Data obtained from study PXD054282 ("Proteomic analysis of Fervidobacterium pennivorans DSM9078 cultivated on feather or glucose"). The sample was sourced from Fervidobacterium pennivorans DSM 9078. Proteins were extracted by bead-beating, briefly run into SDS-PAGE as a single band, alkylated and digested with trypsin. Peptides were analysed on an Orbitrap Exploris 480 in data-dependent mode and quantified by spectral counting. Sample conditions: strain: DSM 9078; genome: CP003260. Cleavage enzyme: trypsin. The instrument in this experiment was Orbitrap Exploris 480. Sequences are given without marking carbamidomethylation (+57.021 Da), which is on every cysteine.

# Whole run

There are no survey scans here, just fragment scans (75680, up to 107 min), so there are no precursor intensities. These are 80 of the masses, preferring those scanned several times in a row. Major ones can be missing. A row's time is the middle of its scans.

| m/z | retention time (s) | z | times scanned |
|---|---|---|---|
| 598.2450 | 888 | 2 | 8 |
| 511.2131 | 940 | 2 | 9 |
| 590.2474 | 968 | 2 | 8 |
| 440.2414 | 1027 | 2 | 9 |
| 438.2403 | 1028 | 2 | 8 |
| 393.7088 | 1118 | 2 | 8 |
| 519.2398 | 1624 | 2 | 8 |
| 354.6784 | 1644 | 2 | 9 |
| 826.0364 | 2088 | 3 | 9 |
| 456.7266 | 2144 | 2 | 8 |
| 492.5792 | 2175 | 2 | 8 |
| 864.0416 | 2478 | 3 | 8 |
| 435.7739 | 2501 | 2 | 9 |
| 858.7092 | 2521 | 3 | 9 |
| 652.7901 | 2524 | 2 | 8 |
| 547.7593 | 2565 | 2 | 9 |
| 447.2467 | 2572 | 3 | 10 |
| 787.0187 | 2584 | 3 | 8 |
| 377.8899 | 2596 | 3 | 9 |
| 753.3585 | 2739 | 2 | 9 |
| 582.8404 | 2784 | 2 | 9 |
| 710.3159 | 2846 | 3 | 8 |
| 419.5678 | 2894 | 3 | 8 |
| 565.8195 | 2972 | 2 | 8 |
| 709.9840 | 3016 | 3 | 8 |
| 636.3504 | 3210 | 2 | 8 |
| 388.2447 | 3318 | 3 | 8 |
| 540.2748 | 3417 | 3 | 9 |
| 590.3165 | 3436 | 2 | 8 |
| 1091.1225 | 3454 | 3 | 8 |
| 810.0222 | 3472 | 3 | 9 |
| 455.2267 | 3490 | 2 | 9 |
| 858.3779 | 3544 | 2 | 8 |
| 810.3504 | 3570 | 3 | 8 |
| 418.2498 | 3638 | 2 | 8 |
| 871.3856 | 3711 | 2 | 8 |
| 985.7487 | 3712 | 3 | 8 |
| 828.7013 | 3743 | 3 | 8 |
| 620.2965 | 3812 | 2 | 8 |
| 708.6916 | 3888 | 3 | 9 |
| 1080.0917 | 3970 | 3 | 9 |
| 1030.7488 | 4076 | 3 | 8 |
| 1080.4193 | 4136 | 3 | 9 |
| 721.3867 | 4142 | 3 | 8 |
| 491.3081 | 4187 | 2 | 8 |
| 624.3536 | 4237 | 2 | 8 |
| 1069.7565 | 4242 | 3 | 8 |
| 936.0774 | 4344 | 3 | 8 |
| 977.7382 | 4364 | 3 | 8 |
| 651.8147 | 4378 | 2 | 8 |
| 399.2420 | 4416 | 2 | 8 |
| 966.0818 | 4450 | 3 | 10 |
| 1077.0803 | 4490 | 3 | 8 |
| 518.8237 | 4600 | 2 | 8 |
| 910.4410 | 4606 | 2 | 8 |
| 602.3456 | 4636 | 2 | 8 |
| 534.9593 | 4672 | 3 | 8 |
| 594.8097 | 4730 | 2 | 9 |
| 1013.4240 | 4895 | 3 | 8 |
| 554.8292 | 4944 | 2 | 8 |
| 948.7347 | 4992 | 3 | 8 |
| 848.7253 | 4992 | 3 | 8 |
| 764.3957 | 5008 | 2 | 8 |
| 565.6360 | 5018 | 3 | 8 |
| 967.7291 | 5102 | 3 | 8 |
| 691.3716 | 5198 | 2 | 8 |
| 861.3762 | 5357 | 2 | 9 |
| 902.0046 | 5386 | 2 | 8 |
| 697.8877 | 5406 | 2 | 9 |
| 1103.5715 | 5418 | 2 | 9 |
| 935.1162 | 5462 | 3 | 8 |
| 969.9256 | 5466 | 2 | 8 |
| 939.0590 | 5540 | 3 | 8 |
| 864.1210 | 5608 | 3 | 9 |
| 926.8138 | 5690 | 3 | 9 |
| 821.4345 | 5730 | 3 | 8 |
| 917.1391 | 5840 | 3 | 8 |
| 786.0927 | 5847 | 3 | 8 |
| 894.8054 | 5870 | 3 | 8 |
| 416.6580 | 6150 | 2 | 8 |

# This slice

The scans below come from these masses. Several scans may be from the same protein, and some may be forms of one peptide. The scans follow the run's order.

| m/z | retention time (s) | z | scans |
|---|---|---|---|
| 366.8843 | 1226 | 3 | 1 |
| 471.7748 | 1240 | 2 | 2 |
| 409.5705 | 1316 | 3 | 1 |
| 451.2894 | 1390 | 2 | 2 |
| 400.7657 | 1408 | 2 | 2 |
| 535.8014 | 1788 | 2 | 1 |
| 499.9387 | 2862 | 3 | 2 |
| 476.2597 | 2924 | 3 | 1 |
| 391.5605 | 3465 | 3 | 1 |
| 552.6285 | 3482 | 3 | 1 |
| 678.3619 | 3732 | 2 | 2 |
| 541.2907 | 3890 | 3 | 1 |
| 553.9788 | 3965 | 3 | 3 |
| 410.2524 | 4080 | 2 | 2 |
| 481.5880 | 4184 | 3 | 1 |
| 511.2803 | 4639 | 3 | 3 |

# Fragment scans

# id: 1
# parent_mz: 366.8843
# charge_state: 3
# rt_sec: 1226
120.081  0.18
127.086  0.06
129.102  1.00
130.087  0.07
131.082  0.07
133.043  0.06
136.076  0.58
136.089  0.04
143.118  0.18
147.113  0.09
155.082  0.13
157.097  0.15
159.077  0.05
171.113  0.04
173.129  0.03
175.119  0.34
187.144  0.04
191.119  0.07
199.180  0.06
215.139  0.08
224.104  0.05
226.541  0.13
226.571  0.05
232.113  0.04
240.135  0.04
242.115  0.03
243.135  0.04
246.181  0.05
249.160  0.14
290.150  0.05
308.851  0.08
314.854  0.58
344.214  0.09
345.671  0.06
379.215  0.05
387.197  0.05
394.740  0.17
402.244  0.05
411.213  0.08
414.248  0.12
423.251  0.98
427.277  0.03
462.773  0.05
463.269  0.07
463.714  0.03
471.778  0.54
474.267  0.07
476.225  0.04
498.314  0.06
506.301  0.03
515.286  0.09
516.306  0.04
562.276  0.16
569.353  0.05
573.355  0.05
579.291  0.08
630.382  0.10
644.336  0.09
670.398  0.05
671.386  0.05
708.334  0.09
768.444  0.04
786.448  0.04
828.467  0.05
Proposed peptides:
  GVPGTTAAIRR [99%]
Assigned peaks:
| m/z | ion |
|---|---|
| 127.086 | int(PG-CO) |
| 129.102 | a(2)+ |
| 131.082 | int(GT-CO) |
| 155.082 | int(PG) |
| 157.097 | b(2)+ |
| 159.077 | int(GT) |
| 175.119 | y(1)+ |
| 314.854 | y(9)+++ |
| 344.214 | y(6)++ |
| 394.740 | y(7)++ |
| 414.248 | y(8)-H2O++ |
| 423.251 | y(8)++ |
| 427.277 | y(3)-NH3+ |
| 463.269 | y(9)-NH3++ |
| 471.778 | y(9)++ |
| 498.314 | y(4)-NH3+ |
| 569.353 | y(5)-NH3+ |
| 670.398 | y(6)-NH3+ |
| 828.467 | y(8)-NH3+ |

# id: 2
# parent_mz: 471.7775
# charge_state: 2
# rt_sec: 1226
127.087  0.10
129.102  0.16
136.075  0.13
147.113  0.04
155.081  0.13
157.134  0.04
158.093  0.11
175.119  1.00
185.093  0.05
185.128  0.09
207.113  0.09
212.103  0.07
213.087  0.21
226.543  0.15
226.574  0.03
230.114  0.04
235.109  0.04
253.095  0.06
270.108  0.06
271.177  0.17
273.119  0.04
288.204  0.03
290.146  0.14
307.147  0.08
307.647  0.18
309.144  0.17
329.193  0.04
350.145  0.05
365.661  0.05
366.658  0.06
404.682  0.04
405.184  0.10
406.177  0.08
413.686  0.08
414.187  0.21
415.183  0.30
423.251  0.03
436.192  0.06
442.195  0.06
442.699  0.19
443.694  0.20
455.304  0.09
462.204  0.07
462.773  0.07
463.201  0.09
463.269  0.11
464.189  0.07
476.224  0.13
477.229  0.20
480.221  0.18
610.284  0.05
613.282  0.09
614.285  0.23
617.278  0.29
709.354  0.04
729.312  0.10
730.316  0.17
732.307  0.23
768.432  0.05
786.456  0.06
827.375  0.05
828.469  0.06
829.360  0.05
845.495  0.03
Proposed peptides: unidentified

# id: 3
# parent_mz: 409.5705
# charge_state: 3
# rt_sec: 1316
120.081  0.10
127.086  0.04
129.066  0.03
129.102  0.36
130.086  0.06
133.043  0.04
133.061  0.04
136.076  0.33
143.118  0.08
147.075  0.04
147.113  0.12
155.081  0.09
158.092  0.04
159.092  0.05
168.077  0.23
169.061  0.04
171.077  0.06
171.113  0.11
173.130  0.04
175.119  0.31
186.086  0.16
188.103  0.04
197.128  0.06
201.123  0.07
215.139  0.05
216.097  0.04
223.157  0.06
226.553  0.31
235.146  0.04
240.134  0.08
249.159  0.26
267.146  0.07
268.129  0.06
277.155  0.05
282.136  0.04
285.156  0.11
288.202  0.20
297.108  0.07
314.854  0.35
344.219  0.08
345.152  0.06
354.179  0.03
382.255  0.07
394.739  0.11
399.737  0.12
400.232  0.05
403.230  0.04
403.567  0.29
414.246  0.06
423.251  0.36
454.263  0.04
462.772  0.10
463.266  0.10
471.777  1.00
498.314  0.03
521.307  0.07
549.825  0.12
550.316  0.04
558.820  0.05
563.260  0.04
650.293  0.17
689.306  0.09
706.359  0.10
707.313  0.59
Against scan 1, this peptide measures about 128.06 Da heavier. Shared peaks include scan 1's y(1)+, y(6)++, y(7)++, y(8)++, y(9)++ and y(9)+++. Shifted by that mass: scan 1's b(2)+ to 285.156 (b(3)+ here).
Proposed peptides:
  QGVPGTTAAIRR [99%]
Assigned peaks:
| m/z | ion |
|---|---|
| 127.086 | int(PG-CO) |
| 155.081 | int(PG) |
| 158.092 | a(2)+ |
| 168.077 | b(2)-H2O+ |
| 169.061 | b(2)-NH3+ |
| 175.119 | y(1)+ |
| 186.086 | b(2)+ |
| 197.128 | int(VP) |
| 267.146 | b(3)-H2O+ |
| 268.129 | b(3)-NH3+ |
| 285.156 | b(3)+ |
| 314.854 | y(9)+++ |
| 344.219 | y(6)++ |
| 394.739 | y(7)++ |
| 403.567 | precursor-H2O+++ |
| 414.246 | y(8)-H2O++ |
| 423.251 | y(8)++ |
| 462.772 | y(9)-H2O++ |
| 463.266 | y(9)-NH3++ |
| 471.777 | y(9)++ |
| 498.314 | y(4)-NH3+ |
| 521.307 | y(10)++ |
| 549.825 | y(11)++ |

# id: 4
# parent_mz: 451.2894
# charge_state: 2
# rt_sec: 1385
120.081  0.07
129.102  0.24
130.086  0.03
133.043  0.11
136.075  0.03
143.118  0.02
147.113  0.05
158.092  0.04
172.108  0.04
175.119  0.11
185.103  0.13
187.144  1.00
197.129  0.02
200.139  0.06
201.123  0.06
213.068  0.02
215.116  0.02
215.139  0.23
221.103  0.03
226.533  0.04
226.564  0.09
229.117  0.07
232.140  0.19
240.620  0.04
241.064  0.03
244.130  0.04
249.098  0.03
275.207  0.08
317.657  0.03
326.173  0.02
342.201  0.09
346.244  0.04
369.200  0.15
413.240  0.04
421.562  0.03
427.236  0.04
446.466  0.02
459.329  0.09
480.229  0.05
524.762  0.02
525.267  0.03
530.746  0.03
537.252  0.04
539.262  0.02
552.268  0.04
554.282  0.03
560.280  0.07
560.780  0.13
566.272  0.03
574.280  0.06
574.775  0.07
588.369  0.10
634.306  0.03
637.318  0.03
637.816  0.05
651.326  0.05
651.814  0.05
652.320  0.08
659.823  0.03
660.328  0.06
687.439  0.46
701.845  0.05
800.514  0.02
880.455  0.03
Proposed peptides:
  TIVELAKK [99%]
Assigned peaks:
| m/z | ion |
|---|---|
| 129.102 | y(1)-H2O+ |
| 130.086 | y(1)-NH3+ |
| 147.113 | y(1)+ |
| 187.144 | a(2)+ |
| 197.129 | b(2)-H2O+ |
| 200.139 | int(AK) |
| 201.123 | int(VE-CO) |
| 215.139 | b(2)+ |
| 229.117 | int(VE) |
| 275.207 | y(2)+ |
| 342.201 | int(IVE) |
| 346.244 | y(3)+ |
| 413.240 | int(VELA) |
| 459.329 | y(4)+ |
| 588.369 | y(5)+ |
| 687.439 | y(6)+ |

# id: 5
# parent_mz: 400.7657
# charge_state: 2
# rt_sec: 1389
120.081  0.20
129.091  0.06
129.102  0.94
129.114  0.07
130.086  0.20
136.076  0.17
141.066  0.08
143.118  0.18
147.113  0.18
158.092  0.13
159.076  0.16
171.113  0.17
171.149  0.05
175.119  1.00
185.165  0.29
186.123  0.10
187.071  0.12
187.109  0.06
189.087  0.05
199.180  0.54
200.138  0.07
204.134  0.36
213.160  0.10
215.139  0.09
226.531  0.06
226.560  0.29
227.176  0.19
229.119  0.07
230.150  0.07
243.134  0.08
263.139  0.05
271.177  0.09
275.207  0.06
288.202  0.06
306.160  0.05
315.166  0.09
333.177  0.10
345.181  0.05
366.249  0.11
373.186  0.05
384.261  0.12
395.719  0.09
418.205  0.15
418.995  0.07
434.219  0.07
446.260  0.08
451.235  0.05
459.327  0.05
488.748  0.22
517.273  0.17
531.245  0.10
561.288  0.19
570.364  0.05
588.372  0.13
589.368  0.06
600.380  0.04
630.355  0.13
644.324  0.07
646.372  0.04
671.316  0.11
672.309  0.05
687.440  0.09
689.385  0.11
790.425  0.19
Compared with scan 4, the neutral mass is about 101.05 Da lighter. Shared peaks include that scan's y(1)+, y(2)+, y(4)+, y(5)+ and y(6)+.
Proposed peptides:
  IVELAKK [80%]
Assigned peaks:
| m/z | ion |
|---|---|
| 129.102 | y(1)-H2O+ |
| 130.086 | y(1)-NH3+ |
| 147.113 | y(1)+ |
| 185.165 | a(2)+ |
| 213.160 | b(2)+ |
| 275.207 | y(2)+ |
| 459.327 | y(4)+ |
| 570.364 | y(5)-H2O+ |
| 588.372 | y(5)+ |
| 687.440 | y(6)+ |

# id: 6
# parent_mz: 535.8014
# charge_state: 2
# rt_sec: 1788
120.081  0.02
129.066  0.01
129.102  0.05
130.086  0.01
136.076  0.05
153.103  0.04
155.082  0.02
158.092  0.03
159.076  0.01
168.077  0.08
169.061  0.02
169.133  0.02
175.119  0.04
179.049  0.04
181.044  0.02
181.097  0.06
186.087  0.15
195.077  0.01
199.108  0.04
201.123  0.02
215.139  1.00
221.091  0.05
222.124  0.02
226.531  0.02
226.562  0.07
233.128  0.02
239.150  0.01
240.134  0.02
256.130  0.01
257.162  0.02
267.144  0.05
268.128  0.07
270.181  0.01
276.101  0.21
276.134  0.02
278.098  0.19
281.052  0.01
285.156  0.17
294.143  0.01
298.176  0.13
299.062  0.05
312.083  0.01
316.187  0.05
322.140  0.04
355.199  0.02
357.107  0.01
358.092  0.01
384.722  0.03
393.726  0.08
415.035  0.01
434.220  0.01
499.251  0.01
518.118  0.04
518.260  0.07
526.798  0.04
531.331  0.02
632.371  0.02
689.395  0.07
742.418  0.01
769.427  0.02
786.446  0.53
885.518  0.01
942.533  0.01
Relative to scan 3, this peptide measures about 156.10 Da lighter. Recurring here: that scan's b(2)+, b(3)+ and y(1)+. Shifted by that mass, divided by the ion's charge: scan 3's y(9)++ to 393.726 (y(8)++ here).
Proposed peptides:
  QGVPGTTAAIR [99%]
Assigned peaks:
| m/z | ion |
|---|---|
| 158.092 | a(2)+ |
| 168.077 | b(2)-H2O+ |
| 169.061 | b(2)-NH3+ |
| 175.119 | y(1)+ |
| 186.087 | b(2)+ |
| 256.130 | int(PGT) |
| 257.162 | a(3)+ |
| 267.144 | b(3)-H2O+ |
| 268.128 | b(3)-NH3+ |
| 285.156 | b(3)+ |
| 355.199 | int(VPGT) |
| 384.722 | y(8)-H2O++ |
| 393.726 | y(8)++ |
| 499.251 | int(PGTTAA) |
| 526.798 | precursor-H2O++ |
| 531.331 | y(5)+ |
| 632.371 | y(6)+ |
| 689.395 | y(7)+ |
| 769.427 | y(8)-NH3+ |
| 786.446 | y(8)+ |
| 885.518 | y(9)+ |
| 942.533 | y(10)+ |

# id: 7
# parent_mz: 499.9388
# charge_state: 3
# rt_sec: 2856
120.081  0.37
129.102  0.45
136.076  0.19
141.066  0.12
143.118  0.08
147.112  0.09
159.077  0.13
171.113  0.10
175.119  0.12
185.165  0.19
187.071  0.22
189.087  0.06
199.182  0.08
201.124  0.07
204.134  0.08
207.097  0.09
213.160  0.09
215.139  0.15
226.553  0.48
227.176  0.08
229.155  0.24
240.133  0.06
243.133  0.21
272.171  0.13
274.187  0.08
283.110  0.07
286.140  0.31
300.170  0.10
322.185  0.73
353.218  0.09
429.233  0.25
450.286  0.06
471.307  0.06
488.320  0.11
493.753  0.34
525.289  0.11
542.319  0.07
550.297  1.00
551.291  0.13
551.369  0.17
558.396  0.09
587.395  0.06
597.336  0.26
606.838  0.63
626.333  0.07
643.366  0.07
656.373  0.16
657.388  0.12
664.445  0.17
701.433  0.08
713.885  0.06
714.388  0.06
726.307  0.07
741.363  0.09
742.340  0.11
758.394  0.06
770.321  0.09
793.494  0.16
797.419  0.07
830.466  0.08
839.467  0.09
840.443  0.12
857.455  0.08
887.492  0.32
Proposed peptides:
  ADVILEVDTPGRGR [99%]
Assigned peaks:
| m/z | ion |
|---|---|
| 159.077 | a(2)+ |
| 175.119 | y(1)+ |
| 185.165 | int(VI-CO) |
| 187.071 | b(2)+ |
| 199.182 | int(IL-CO) |
| 213.160 | int(VI) |
| 215.139 | int(LE-CO) |
| 227.176 | int(IL) |
| 243.133 | int(LE) |
| 286.140 | b(3)+ |
| 322.185 | y(6)++ |
| 429.233 | y(8)++ |
| 493.753 | y(9)++ |
| 525.289 | y(5)-NH3+ |
| 542.319 | y(5)+ |
| 550.297 | y(10)++ |
| 606.838 | y(11)++ |
| 626.333 | y(6)-NH3+ |
| 643.366 | y(6)+ |
| 656.373 | y(12)++ |
| 713.885 | y(13)++ |
| 714.388 | y(13)++ isotope |
| 741.363 | y(7)-NH3+ |
| 758.394 | y(7)+ |
| 857.455 | y(8)+ |

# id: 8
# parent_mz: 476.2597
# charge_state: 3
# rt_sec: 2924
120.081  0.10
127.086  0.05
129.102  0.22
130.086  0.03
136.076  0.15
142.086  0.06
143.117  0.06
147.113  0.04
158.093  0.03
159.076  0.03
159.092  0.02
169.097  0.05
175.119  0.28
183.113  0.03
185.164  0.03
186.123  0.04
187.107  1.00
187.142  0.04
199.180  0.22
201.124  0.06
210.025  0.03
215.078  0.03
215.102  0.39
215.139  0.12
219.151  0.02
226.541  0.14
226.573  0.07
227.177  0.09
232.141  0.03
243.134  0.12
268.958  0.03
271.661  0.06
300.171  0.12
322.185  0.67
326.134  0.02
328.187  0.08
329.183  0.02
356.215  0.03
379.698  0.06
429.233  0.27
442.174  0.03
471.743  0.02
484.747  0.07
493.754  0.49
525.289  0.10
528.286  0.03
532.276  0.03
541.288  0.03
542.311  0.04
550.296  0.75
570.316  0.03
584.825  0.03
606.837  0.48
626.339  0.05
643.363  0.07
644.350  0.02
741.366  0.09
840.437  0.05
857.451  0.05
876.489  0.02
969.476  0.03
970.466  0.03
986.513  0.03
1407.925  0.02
Against scan 7, the neutral mass is about 71.04 Da lighter. Shared peaks include that scan's y(5)+, y(6)+, y(6)++, y(8)+, y(8)++, y(9)++, y(10)++ and y(11)++. Shifted by that mass: scan 7's b(3)+ to 215.102 (b(2)+ here).
Proposed peptides:
  DVILEVDTPGRGR [99%]
Assigned peaks:
| m/z | ion |
|---|---|
| 158.093 | y(1)-NH3+ |
| 175.119 | y(1)+ |
| 187.107 | a(2)+ |
| 199.180 | int(IL-CO) |
| 215.102 | b(2)+ |
| 215.139 | int(LE-CO) |
| 227.177 | int(IL) |
| 232.141 | y(2)+ |
| 243.134 | int(LE) |
| 271.661 | y(5)++ |
| 322.185 | y(6)++ |
| 328.187 | b(3)+ |
| 356.215 | int(ILE) |
| 379.698 | y(7)++ |
| 429.233 | y(8)++ |
| 484.747 | y(9)-H2O++ |
| 493.754 | y(9)++ |
| 525.289 | y(5)-NH3+ |
| 541.288 | y(10)-H2O++ |
| 542.311 | y(5)+ |
| 550.296 | y(10)++ |
| 570.316 | b(5)+ |
| 606.837 | y(11)++ |
| 626.339 | y(6)-NH3+ |
| 643.363 | y(6)+ |
| 741.366 | y(7)-NH3+ |
| 840.437 | y(8)-NH3+ |
| 857.451 | y(8)+ |
| 969.476 | y(9)-NH3+ |

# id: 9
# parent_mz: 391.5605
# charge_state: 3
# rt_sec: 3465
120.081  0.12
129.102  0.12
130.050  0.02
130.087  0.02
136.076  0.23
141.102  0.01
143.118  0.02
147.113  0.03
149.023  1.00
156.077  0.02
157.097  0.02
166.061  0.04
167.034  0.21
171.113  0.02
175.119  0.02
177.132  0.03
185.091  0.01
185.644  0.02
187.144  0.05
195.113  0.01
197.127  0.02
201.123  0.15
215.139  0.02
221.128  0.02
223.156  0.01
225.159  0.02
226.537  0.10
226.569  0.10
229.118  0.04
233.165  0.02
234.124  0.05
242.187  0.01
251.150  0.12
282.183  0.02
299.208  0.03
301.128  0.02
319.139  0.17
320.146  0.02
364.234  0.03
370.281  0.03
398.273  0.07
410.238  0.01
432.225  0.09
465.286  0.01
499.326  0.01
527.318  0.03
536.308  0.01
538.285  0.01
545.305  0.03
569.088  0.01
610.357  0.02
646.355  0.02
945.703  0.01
Proposed peptides:
  KLGVETIIHY [99%]
Assigned peaks:
| m/z | ion |
|---|---|
| 136.076 | imm(Y) |
| 141.102 | b(3)-H2O++ |
| 225.159 | b(2)-NH3+ |
| 242.187 | b(2)+ |
| 282.183 | b(3)-NH3+ |
| 299.208 | b(3)+ |
| 301.128 | y(2)-H2O+ |
| 319.139 | y(2)+ |
| 364.234 | int(IIH) |
| 370.281 | a(4)+ |
| 398.273 | b(4)+ |
| 432.225 | y(3)+ |
| 499.326 | a(5)+ |
| 527.318 | b(5)+ |
| 545.305 | y(4)+ |
| 610.357 | b(6)-H2O+ |
| 646.355 | y(5)+ |

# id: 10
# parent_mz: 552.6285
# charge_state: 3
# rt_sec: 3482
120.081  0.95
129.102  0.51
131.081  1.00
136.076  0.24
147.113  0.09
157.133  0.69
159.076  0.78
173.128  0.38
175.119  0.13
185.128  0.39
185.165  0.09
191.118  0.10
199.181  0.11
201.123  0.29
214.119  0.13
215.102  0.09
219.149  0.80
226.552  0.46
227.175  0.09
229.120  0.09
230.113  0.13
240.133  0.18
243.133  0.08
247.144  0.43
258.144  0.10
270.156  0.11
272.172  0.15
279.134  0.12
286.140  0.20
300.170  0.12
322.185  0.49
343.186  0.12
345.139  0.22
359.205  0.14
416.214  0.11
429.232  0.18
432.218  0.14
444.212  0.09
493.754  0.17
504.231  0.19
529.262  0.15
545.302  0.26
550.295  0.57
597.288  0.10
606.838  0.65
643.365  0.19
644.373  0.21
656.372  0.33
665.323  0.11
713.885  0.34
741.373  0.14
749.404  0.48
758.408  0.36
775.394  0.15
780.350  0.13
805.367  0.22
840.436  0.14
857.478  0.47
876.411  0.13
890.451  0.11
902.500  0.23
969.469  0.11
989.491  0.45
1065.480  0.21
Compared with scan 7, the neutral mass is about 158.07 Da heavier. Recurring here: that scan's y(6)+, y(6)++, y(8)++, y(9)++, y(10)++, y(11)++, y(12)++ and y(13)++. Moved by the same mass: that scan's b(2)+ to 345.139 (b(4)+ here), b(3)+ to 444.212 (b(5)+ here).
Proposed peptides:
  SAADVILEVDTPGRGR [99%]
Assigned peaks:
| m/z | ion |
|---|---|
| 131.081 | a(2)+ |
| 159.076 | b(2)+ |
| 175.119 | y(1)+ |
| 230.113 | b(3)+ |
| 286.140 | int(ADV) |
| 322.185 | y(6)++ |
| 345.139 | b(4)+ |
| 416.214 | a(5)+ |
| 429.232 | y(8)++ |
| 444.212 | b(5)+ |
| 493.754 | y(9)++ |
| 550.295 | y(10)++ |
| 606.838 | y(11)++ |
| 643.365 | y(6)+ |
| 656.372 | y(12)++ |
| 713.885 | y(13)++ |
| 749.404 | y(14)++ |
| 840.436 | y(8)-NH3+ |
| 969.469 | y(9)-NH3+ |

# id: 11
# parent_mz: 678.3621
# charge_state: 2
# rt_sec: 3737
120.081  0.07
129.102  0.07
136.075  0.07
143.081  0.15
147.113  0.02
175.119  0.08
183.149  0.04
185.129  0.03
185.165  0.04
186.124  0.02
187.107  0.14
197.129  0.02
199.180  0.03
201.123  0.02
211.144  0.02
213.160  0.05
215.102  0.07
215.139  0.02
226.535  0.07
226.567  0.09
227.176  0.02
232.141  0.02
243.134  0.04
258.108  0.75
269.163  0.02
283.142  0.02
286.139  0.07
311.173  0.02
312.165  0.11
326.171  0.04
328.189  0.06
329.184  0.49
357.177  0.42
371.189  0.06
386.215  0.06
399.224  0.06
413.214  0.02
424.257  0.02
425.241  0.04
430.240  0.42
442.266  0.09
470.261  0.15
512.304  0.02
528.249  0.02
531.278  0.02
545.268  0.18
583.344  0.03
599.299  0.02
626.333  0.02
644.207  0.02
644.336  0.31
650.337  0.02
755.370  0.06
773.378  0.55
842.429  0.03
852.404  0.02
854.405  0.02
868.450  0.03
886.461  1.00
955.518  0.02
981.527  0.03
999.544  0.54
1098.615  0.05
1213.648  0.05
Proposed peptides:
  AADVILEVDTPGR [99%]
Assigned peaks:
| m/z | ion |
|---|---|
| 143.081 | b(2)+ |
| 175.119 | y(1)+ |
| 185.165 | int(VI-CO) |
| 187.107 | int(DV-CO) |
| 199.180 | int(IL-CO) |
| 213.160 | int(VI) |
| 215.102 | int(DV) |
| 215.139 | int(LE-CO) |
| 227.176 | int(IL) |
| 232.141 | y(2)+ |
| 243.134 | int(LE) |
| 258.108 | b(3)+ |
| 286.139 | int(ADV) |
| 312.165 | y(3)-NH3+ |
| 328.189 | int(DVI) |
| 329.184 | a(4)+ |
| 357.177 | b(4)+ |
| 399.224 | int(ADVI) |
| 413.214 | y(4)-NH3+ |
| 430.240 | y(4)+ |
| 442.266 | a(5)+ |
| 470.261 | b(5)+ |
| 545.268 | y(5)+ |
| 583.344 | b(6)+ |
| 644.336 | y(6)+ |
| 755.370 | y(7)-H2O+ |
| 773.378 | y(7)+ |
| 868.450 | y(8)-H2O+ |
| 886.461 | y(8)+ |
| 981.527 | y(9)-H2O+ |
| 999.544 | y(9)+ |
| 1098.615 | y(10)+ |
| 1213.648 | y(11)+ |

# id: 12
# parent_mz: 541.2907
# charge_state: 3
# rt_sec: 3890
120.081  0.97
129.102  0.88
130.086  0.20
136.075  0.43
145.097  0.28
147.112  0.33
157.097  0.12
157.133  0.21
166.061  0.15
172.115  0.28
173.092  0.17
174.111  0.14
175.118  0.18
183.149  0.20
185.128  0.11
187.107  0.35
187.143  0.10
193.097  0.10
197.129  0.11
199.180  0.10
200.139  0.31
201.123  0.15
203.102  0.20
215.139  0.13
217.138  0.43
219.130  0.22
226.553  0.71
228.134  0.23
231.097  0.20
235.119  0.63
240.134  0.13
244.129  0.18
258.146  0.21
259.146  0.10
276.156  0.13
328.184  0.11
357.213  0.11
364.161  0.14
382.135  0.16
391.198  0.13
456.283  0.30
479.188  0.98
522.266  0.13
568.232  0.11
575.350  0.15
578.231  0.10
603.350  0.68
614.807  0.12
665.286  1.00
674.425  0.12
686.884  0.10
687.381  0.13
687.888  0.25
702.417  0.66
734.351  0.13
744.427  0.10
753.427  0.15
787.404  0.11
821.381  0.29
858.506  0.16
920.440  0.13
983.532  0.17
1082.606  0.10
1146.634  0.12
Proposed peptides:
  KDIVFVVGVPHEDPA [99%]
Assigned peaks:
| m/z | ion |
|---|---|
| 120.081 | imm(F) |
| 187.107 | y(2)+ |
| 244.129 | b(2)+ |
| 328.184 | int(DIV) |
| 357.213 | b(3)+ |
| 364.161 | int(PHE) |
| 382.135 | int(HED) |
| 456.283 | b(4)+ |
| 479.188 | int(PHED) |
| 568.232 | y(5)+ |
| 575.350 | a(5)+ |
| 603.350 | b(5)+ |
| 665.286 | y(6)+ |
| 674.425 | a(6)+ |
| 702.417 | b(6)+ |
| 821.381 | y(8)+ |
| 858.506 | b(8)+ |
| 920.440 | y(9)+ |

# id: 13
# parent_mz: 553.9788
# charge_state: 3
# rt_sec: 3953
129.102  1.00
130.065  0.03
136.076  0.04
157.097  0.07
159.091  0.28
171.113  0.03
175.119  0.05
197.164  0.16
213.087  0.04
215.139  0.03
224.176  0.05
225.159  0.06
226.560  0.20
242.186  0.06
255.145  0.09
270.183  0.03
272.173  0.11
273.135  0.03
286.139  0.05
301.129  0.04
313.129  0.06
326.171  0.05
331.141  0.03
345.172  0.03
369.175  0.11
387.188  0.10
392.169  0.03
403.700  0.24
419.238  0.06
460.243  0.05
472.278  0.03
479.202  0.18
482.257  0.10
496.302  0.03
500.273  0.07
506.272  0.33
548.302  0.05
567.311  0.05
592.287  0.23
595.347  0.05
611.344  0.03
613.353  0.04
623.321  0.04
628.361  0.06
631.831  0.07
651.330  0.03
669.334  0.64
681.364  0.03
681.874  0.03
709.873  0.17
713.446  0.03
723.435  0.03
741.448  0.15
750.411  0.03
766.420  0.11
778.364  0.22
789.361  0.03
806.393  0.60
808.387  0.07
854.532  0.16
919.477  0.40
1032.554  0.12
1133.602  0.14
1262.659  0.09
Against scan 9, this peptide measures about 487.25 Da heavier. The peaks in common include scan 9's b(2)+. Shifted by that mass: scan 9's y(2)+ to 806.393 (y(6)+ here), y(3)+ to 919.477 (y(7)+ here), y(4)+ to 1032.554 (y(8)+ here), y(5)+ to 1133.602 (y(9)+ here).
Proposed peptides:
  KLGVETIIHYSFPR [99%]
Assigned peaks:
| m/z | ion |
|---|---|
| 129.102 | int(GV-CO) |
| 136.076 | imm(Y) |
| 157.097 | int(GV) |
| 171.113 | int(LG) |
| 175.119 | y(1)+ |
| 215.139 | int(TI) |
| 224.176 | b(2)-H2O+ |
| 225.159 | b(2)-NH3+ |
| 242.186 | b(2)+ |
| 255.145 | y(2)-NH3+ |
| 270.183 | int(LGV) |
| 272.173 | y(2)+ |
| 273.135 | int(HY-CO) |
| 286.139 | int(GVE) |
| 301.129 | int(HY) |
| 326.171 | y(5)-H2O++ |
| 387.188 | int(GVET) |
| 403.700 | y(6)++ |
| 419.238 | y(3)+ |
| 460.243 | y(7)++ |
| 496.302 | b(9)++ |
| 506.272 | y(4)+ |
| 548.302 | precursor-NH3+++ |
| 567.311 | y(9)++ |
| 611.344 | b(6)-NH3+ |
| 623.321 | y(10)-NH3++ |
| 628.361 | b(6)+ |
| 631.831 | y(10)++ |
| 651.330 | y(5)-H2O+ |
| 669.334 | y(5)+ |
| 681.364 | y(11)++ |
| 709.873 | y(12)++ |
| 723.435 | b(7)-H2O+ |
| 741.448 | b(7)+ |
| 766.420 | y(13)++ |
| 789.361 | y(6)-NH3+ |
| 806.393 | y(6)+ |
| 854.532 | b(8)+ |
| 919.477 | y(7)+ |
| 1032.554 | y(8)+ |
| 1133.602 | y(9)+ |
| 1262.659 | y(10)+ |

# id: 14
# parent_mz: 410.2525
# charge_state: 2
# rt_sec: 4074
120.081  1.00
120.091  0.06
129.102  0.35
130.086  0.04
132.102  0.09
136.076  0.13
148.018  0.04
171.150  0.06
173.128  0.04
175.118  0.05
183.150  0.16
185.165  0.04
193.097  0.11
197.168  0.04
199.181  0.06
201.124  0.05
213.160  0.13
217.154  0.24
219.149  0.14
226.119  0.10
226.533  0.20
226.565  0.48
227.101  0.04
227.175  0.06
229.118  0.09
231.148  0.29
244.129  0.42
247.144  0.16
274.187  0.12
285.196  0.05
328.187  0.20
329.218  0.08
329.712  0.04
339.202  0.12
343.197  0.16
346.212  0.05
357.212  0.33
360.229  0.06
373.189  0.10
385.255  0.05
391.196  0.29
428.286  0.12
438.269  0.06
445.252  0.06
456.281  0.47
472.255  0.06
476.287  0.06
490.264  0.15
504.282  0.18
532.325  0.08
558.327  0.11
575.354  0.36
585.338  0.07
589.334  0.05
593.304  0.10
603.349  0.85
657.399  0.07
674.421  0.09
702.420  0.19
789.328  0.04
Compared with scan 12, this peptide measures about 802.36 Da lighter. Shared peaks include that scan's b(2)+, b(3)+, b(4)+, b(5)+ and b(6)+.
Proposed peptides:
  KDIVFVV [95%]
Assigned peaks:
| m/z | ion |
|---|---|
| 120.081 | imm(F) |
| 185.165 | int(IV-CO) |
| 201.124 | int(DI-CO) |
| 213.160 | int(IV) |
| 217.154 | y(2)+ |
| 219.149 | int(VF-CO) |
| 226.119 | b(2)-H2O+ |
| 227.101 | b(2)-NH3+ |
| 229.118 | int(DI) |
| 244.129 | b(2)+ |
| 247.144 | int(VF) |
| 328.187 | int(DIV) |
| 329.218 | a(3)+ |
| 339.202 | b(3)-H2O+ |
| 343.197 | b(6)-NH3++ |
| 346.212 | y(3)-H2O+ |
| 357.212 | b(3)+ |
| 360.229 | int(IVF) |
| 428.286 | a(4)+ |
| 438.269 | b(4)-H2O+ |
| 456.281 | b(4)+ |
| 575.354 | a(5)+ |
| 585.338 | b(5)-H2O+ |
| 603.349 | b(5)+ |
| 674.421 | a(6)+ |
| 702.420 | b(6)+ |

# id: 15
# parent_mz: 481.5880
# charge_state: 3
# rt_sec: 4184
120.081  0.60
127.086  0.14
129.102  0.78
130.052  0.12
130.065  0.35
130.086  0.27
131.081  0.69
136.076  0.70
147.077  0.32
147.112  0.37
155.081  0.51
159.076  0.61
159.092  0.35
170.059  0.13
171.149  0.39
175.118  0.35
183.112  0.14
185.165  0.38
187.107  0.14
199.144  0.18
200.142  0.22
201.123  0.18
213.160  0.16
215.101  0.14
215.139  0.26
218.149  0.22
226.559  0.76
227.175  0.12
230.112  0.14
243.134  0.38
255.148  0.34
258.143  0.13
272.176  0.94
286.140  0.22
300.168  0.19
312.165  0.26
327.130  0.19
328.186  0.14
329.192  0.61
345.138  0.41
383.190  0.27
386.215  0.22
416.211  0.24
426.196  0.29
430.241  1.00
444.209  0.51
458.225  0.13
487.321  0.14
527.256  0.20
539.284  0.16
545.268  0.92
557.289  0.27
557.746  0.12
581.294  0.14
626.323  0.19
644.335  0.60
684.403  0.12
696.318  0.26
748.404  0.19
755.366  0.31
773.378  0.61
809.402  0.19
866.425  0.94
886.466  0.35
Against scan 11, the neutral mass is about 87.03 Da heavier. The peaks in common include that scan's y(1)+, y(4)+, y(5)+, y(6)+, y(7)+ and y(8)+. Shifted by that mass: that scan's b(2)+ to 230.112 (b(3)+ here), b(3)+ to 345.138 (b(4)+ here), b(4)+ to 444.209 (b(5)+ here), b(5)+ to 557.289 (b(6)+ here).
Proposed peptides:
  SAADVILEVDTPGR [99%]
Assigned peaks:
| m/z | ion |
|---|---|
| 131.081 | a(2)+ |
| 159.076 | b(2)+ |
| 175.118 | y(1)+ |
| 230.112 | b(3)+ |
| 286.140 | int(ADV) |
| 312.165 | y(3)-NH3+ |
| 327.130 | b(4)-H2O+ |
| 328.186 | int(DVI) |
| 329.192 | y(3)+ |
| 345.138 | b(4)+ |
| 416.211 | a(5)+ |
| 426.196 | b(5)-H2O+ |
| 430.241 | y(4)+ |
| 444.209 | b(5)+ |
| 527.256 | y(5)-H2O+ |
| 539.284 | b(6)-H2O+ |
| 545.268 | y(5)+ |
| 557.289 | b(6)+ |
| 626.323 | y(6)-H2O+ |
| 644.335 | y(6)+ |
| 755.366 | y(7)-H2O+ |
| 773.378 | y(7)+ |
| 886.466 | y(8)+ |

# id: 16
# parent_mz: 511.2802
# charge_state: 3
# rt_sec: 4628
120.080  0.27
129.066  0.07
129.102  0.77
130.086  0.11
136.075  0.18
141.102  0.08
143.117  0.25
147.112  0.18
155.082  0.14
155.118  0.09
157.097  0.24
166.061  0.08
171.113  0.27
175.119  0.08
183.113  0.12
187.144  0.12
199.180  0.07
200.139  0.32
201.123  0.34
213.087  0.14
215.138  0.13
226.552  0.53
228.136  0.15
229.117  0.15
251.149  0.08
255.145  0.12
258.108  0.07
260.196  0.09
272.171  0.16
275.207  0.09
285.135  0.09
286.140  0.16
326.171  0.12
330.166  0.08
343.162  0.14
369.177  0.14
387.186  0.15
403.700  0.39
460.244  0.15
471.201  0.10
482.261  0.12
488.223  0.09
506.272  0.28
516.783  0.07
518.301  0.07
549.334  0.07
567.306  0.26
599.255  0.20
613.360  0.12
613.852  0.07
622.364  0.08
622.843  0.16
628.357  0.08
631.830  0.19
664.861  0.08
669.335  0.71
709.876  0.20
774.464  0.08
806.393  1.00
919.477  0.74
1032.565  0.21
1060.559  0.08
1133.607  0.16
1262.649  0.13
Compared with scan 13, the neutral mass is about 128.10 Da lighter. The peaks in common include that scan's y(7)+, y(7)++, y(8)+, y(9)+, y(9)++, y(10)+, y(10)++ and y(12)++. Moved by the same mass: scan 13's b(7)+ to 613.360 (b(6)+ here).
Proposed peptides:
  LGVETIIHYSFPR [99%]
Assigned peaks:
| m/z | ion |
|---|---|
| 120.080 | imm(F) |
| 129.102 | int(GV-CO) |
| 136.075 | imm(Y) |
| 143.117 | a(2)+ |
| 157.097 | int(GV) |
| 171.113 | b(2)+ |
| 175.119 | y(1)+ |
| 187.144 | int(TI-CO) |
| 201.123 | int(VE-CO) |
| 215.138 | int(TI) |
| 229.117 | int(VE) |
| 251.149 | int(IH) |
| 255.145 | y(2)-NH3+ |
| 272.171 | y(2)+ |
| 286.140 | int(GVE) |
| 326.171 | y(5)-H2O++ |
| 330.166 | int(VET) |
| 387.186 | int(GVET) |
| 403.700 | y(6)++ |
| 460.244 | y(7)++ |
| 482.261 | b(5)-H2O+ |
| 506.272 | y(4)+ |
| 516.783 | y(8)++ |
| 567.306 | y(9)++ |
| 613.360 | b(6)+ |
| 631.830 | y(10)++ |
| 669.335 | y(5)+ |
| 709.876 | y(12)++ |
| 806.393 | y(6)+ |
| 919.477 | y(7)+ |
| 1032.565 | y(8)+ |
| 1133.607 | y(9)+ |
| 1262.649 | y(10)+ |

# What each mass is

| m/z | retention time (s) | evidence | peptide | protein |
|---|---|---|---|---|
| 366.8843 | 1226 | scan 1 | GVPGTTAAIRR | DUF3798 domain-containing protein (H9UE05) |
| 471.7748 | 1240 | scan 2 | no label | - |
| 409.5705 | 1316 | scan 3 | QGVPGTTAAIRR | DUF3798 domain-containing protein (H9UE05) |
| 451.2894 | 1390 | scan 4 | TIVELAKK | DUF3798 domain-containing protein (H9UE05) |
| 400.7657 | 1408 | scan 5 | IVELAKK (uncertain) | DUF3798 domain-containing protein (H9UE05), if the peptide is right |
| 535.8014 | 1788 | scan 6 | QGVPGTTAAIR | DUF3798 domain-containing protein (H9UE05) |
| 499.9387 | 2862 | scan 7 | ADVILEVDTPGRGR | DUF3798 domain-containing protein (H9UE05) |
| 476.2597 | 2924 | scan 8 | DVILEVDTPGRGR | DUF3798 domain-containing protein (H9UE05) |
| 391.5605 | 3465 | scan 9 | KLGVETIIHY | DUF3798 domain-containing protein (H9UE05) |
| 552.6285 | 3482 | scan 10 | SAADVILEVDTPGRGR | DUF3798 domain-containing protein (H9UE05) |
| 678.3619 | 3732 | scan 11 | AADVILEVDTPGR | DUF3798 domain-containing protein (H9UE05) |
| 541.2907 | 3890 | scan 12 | KDIVFVVGVPHEDPA | DUF3798 domain-containing protein (H9UE05) |
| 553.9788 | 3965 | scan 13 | KLGVETIIHYSFPR | DUF3798 domain-containing protein (H9UE05) |
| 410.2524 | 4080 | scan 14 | KDIVFVV | DUF3798 domain-containing protein (H9UE05) |
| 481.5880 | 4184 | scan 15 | SAADVILEVDTPGR | DUF3798 domain-containing protein (H9UE05) |
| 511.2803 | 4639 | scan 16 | LGVETIIHYSFPR | DUF3798 domain-containing protein (H9UE05) |

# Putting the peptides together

- Scans 1, 3, 4, 6, 7, 8, 9, 10, 11, 12, 13, 14, 15 and 16: 14 peptides of DUF3798 domain-containing protein (Ferpe_1690, H9UE05). These scans cover residues 89-100, 106-120 and 124-160 of its 371 residues. Scan 5 may belong here too.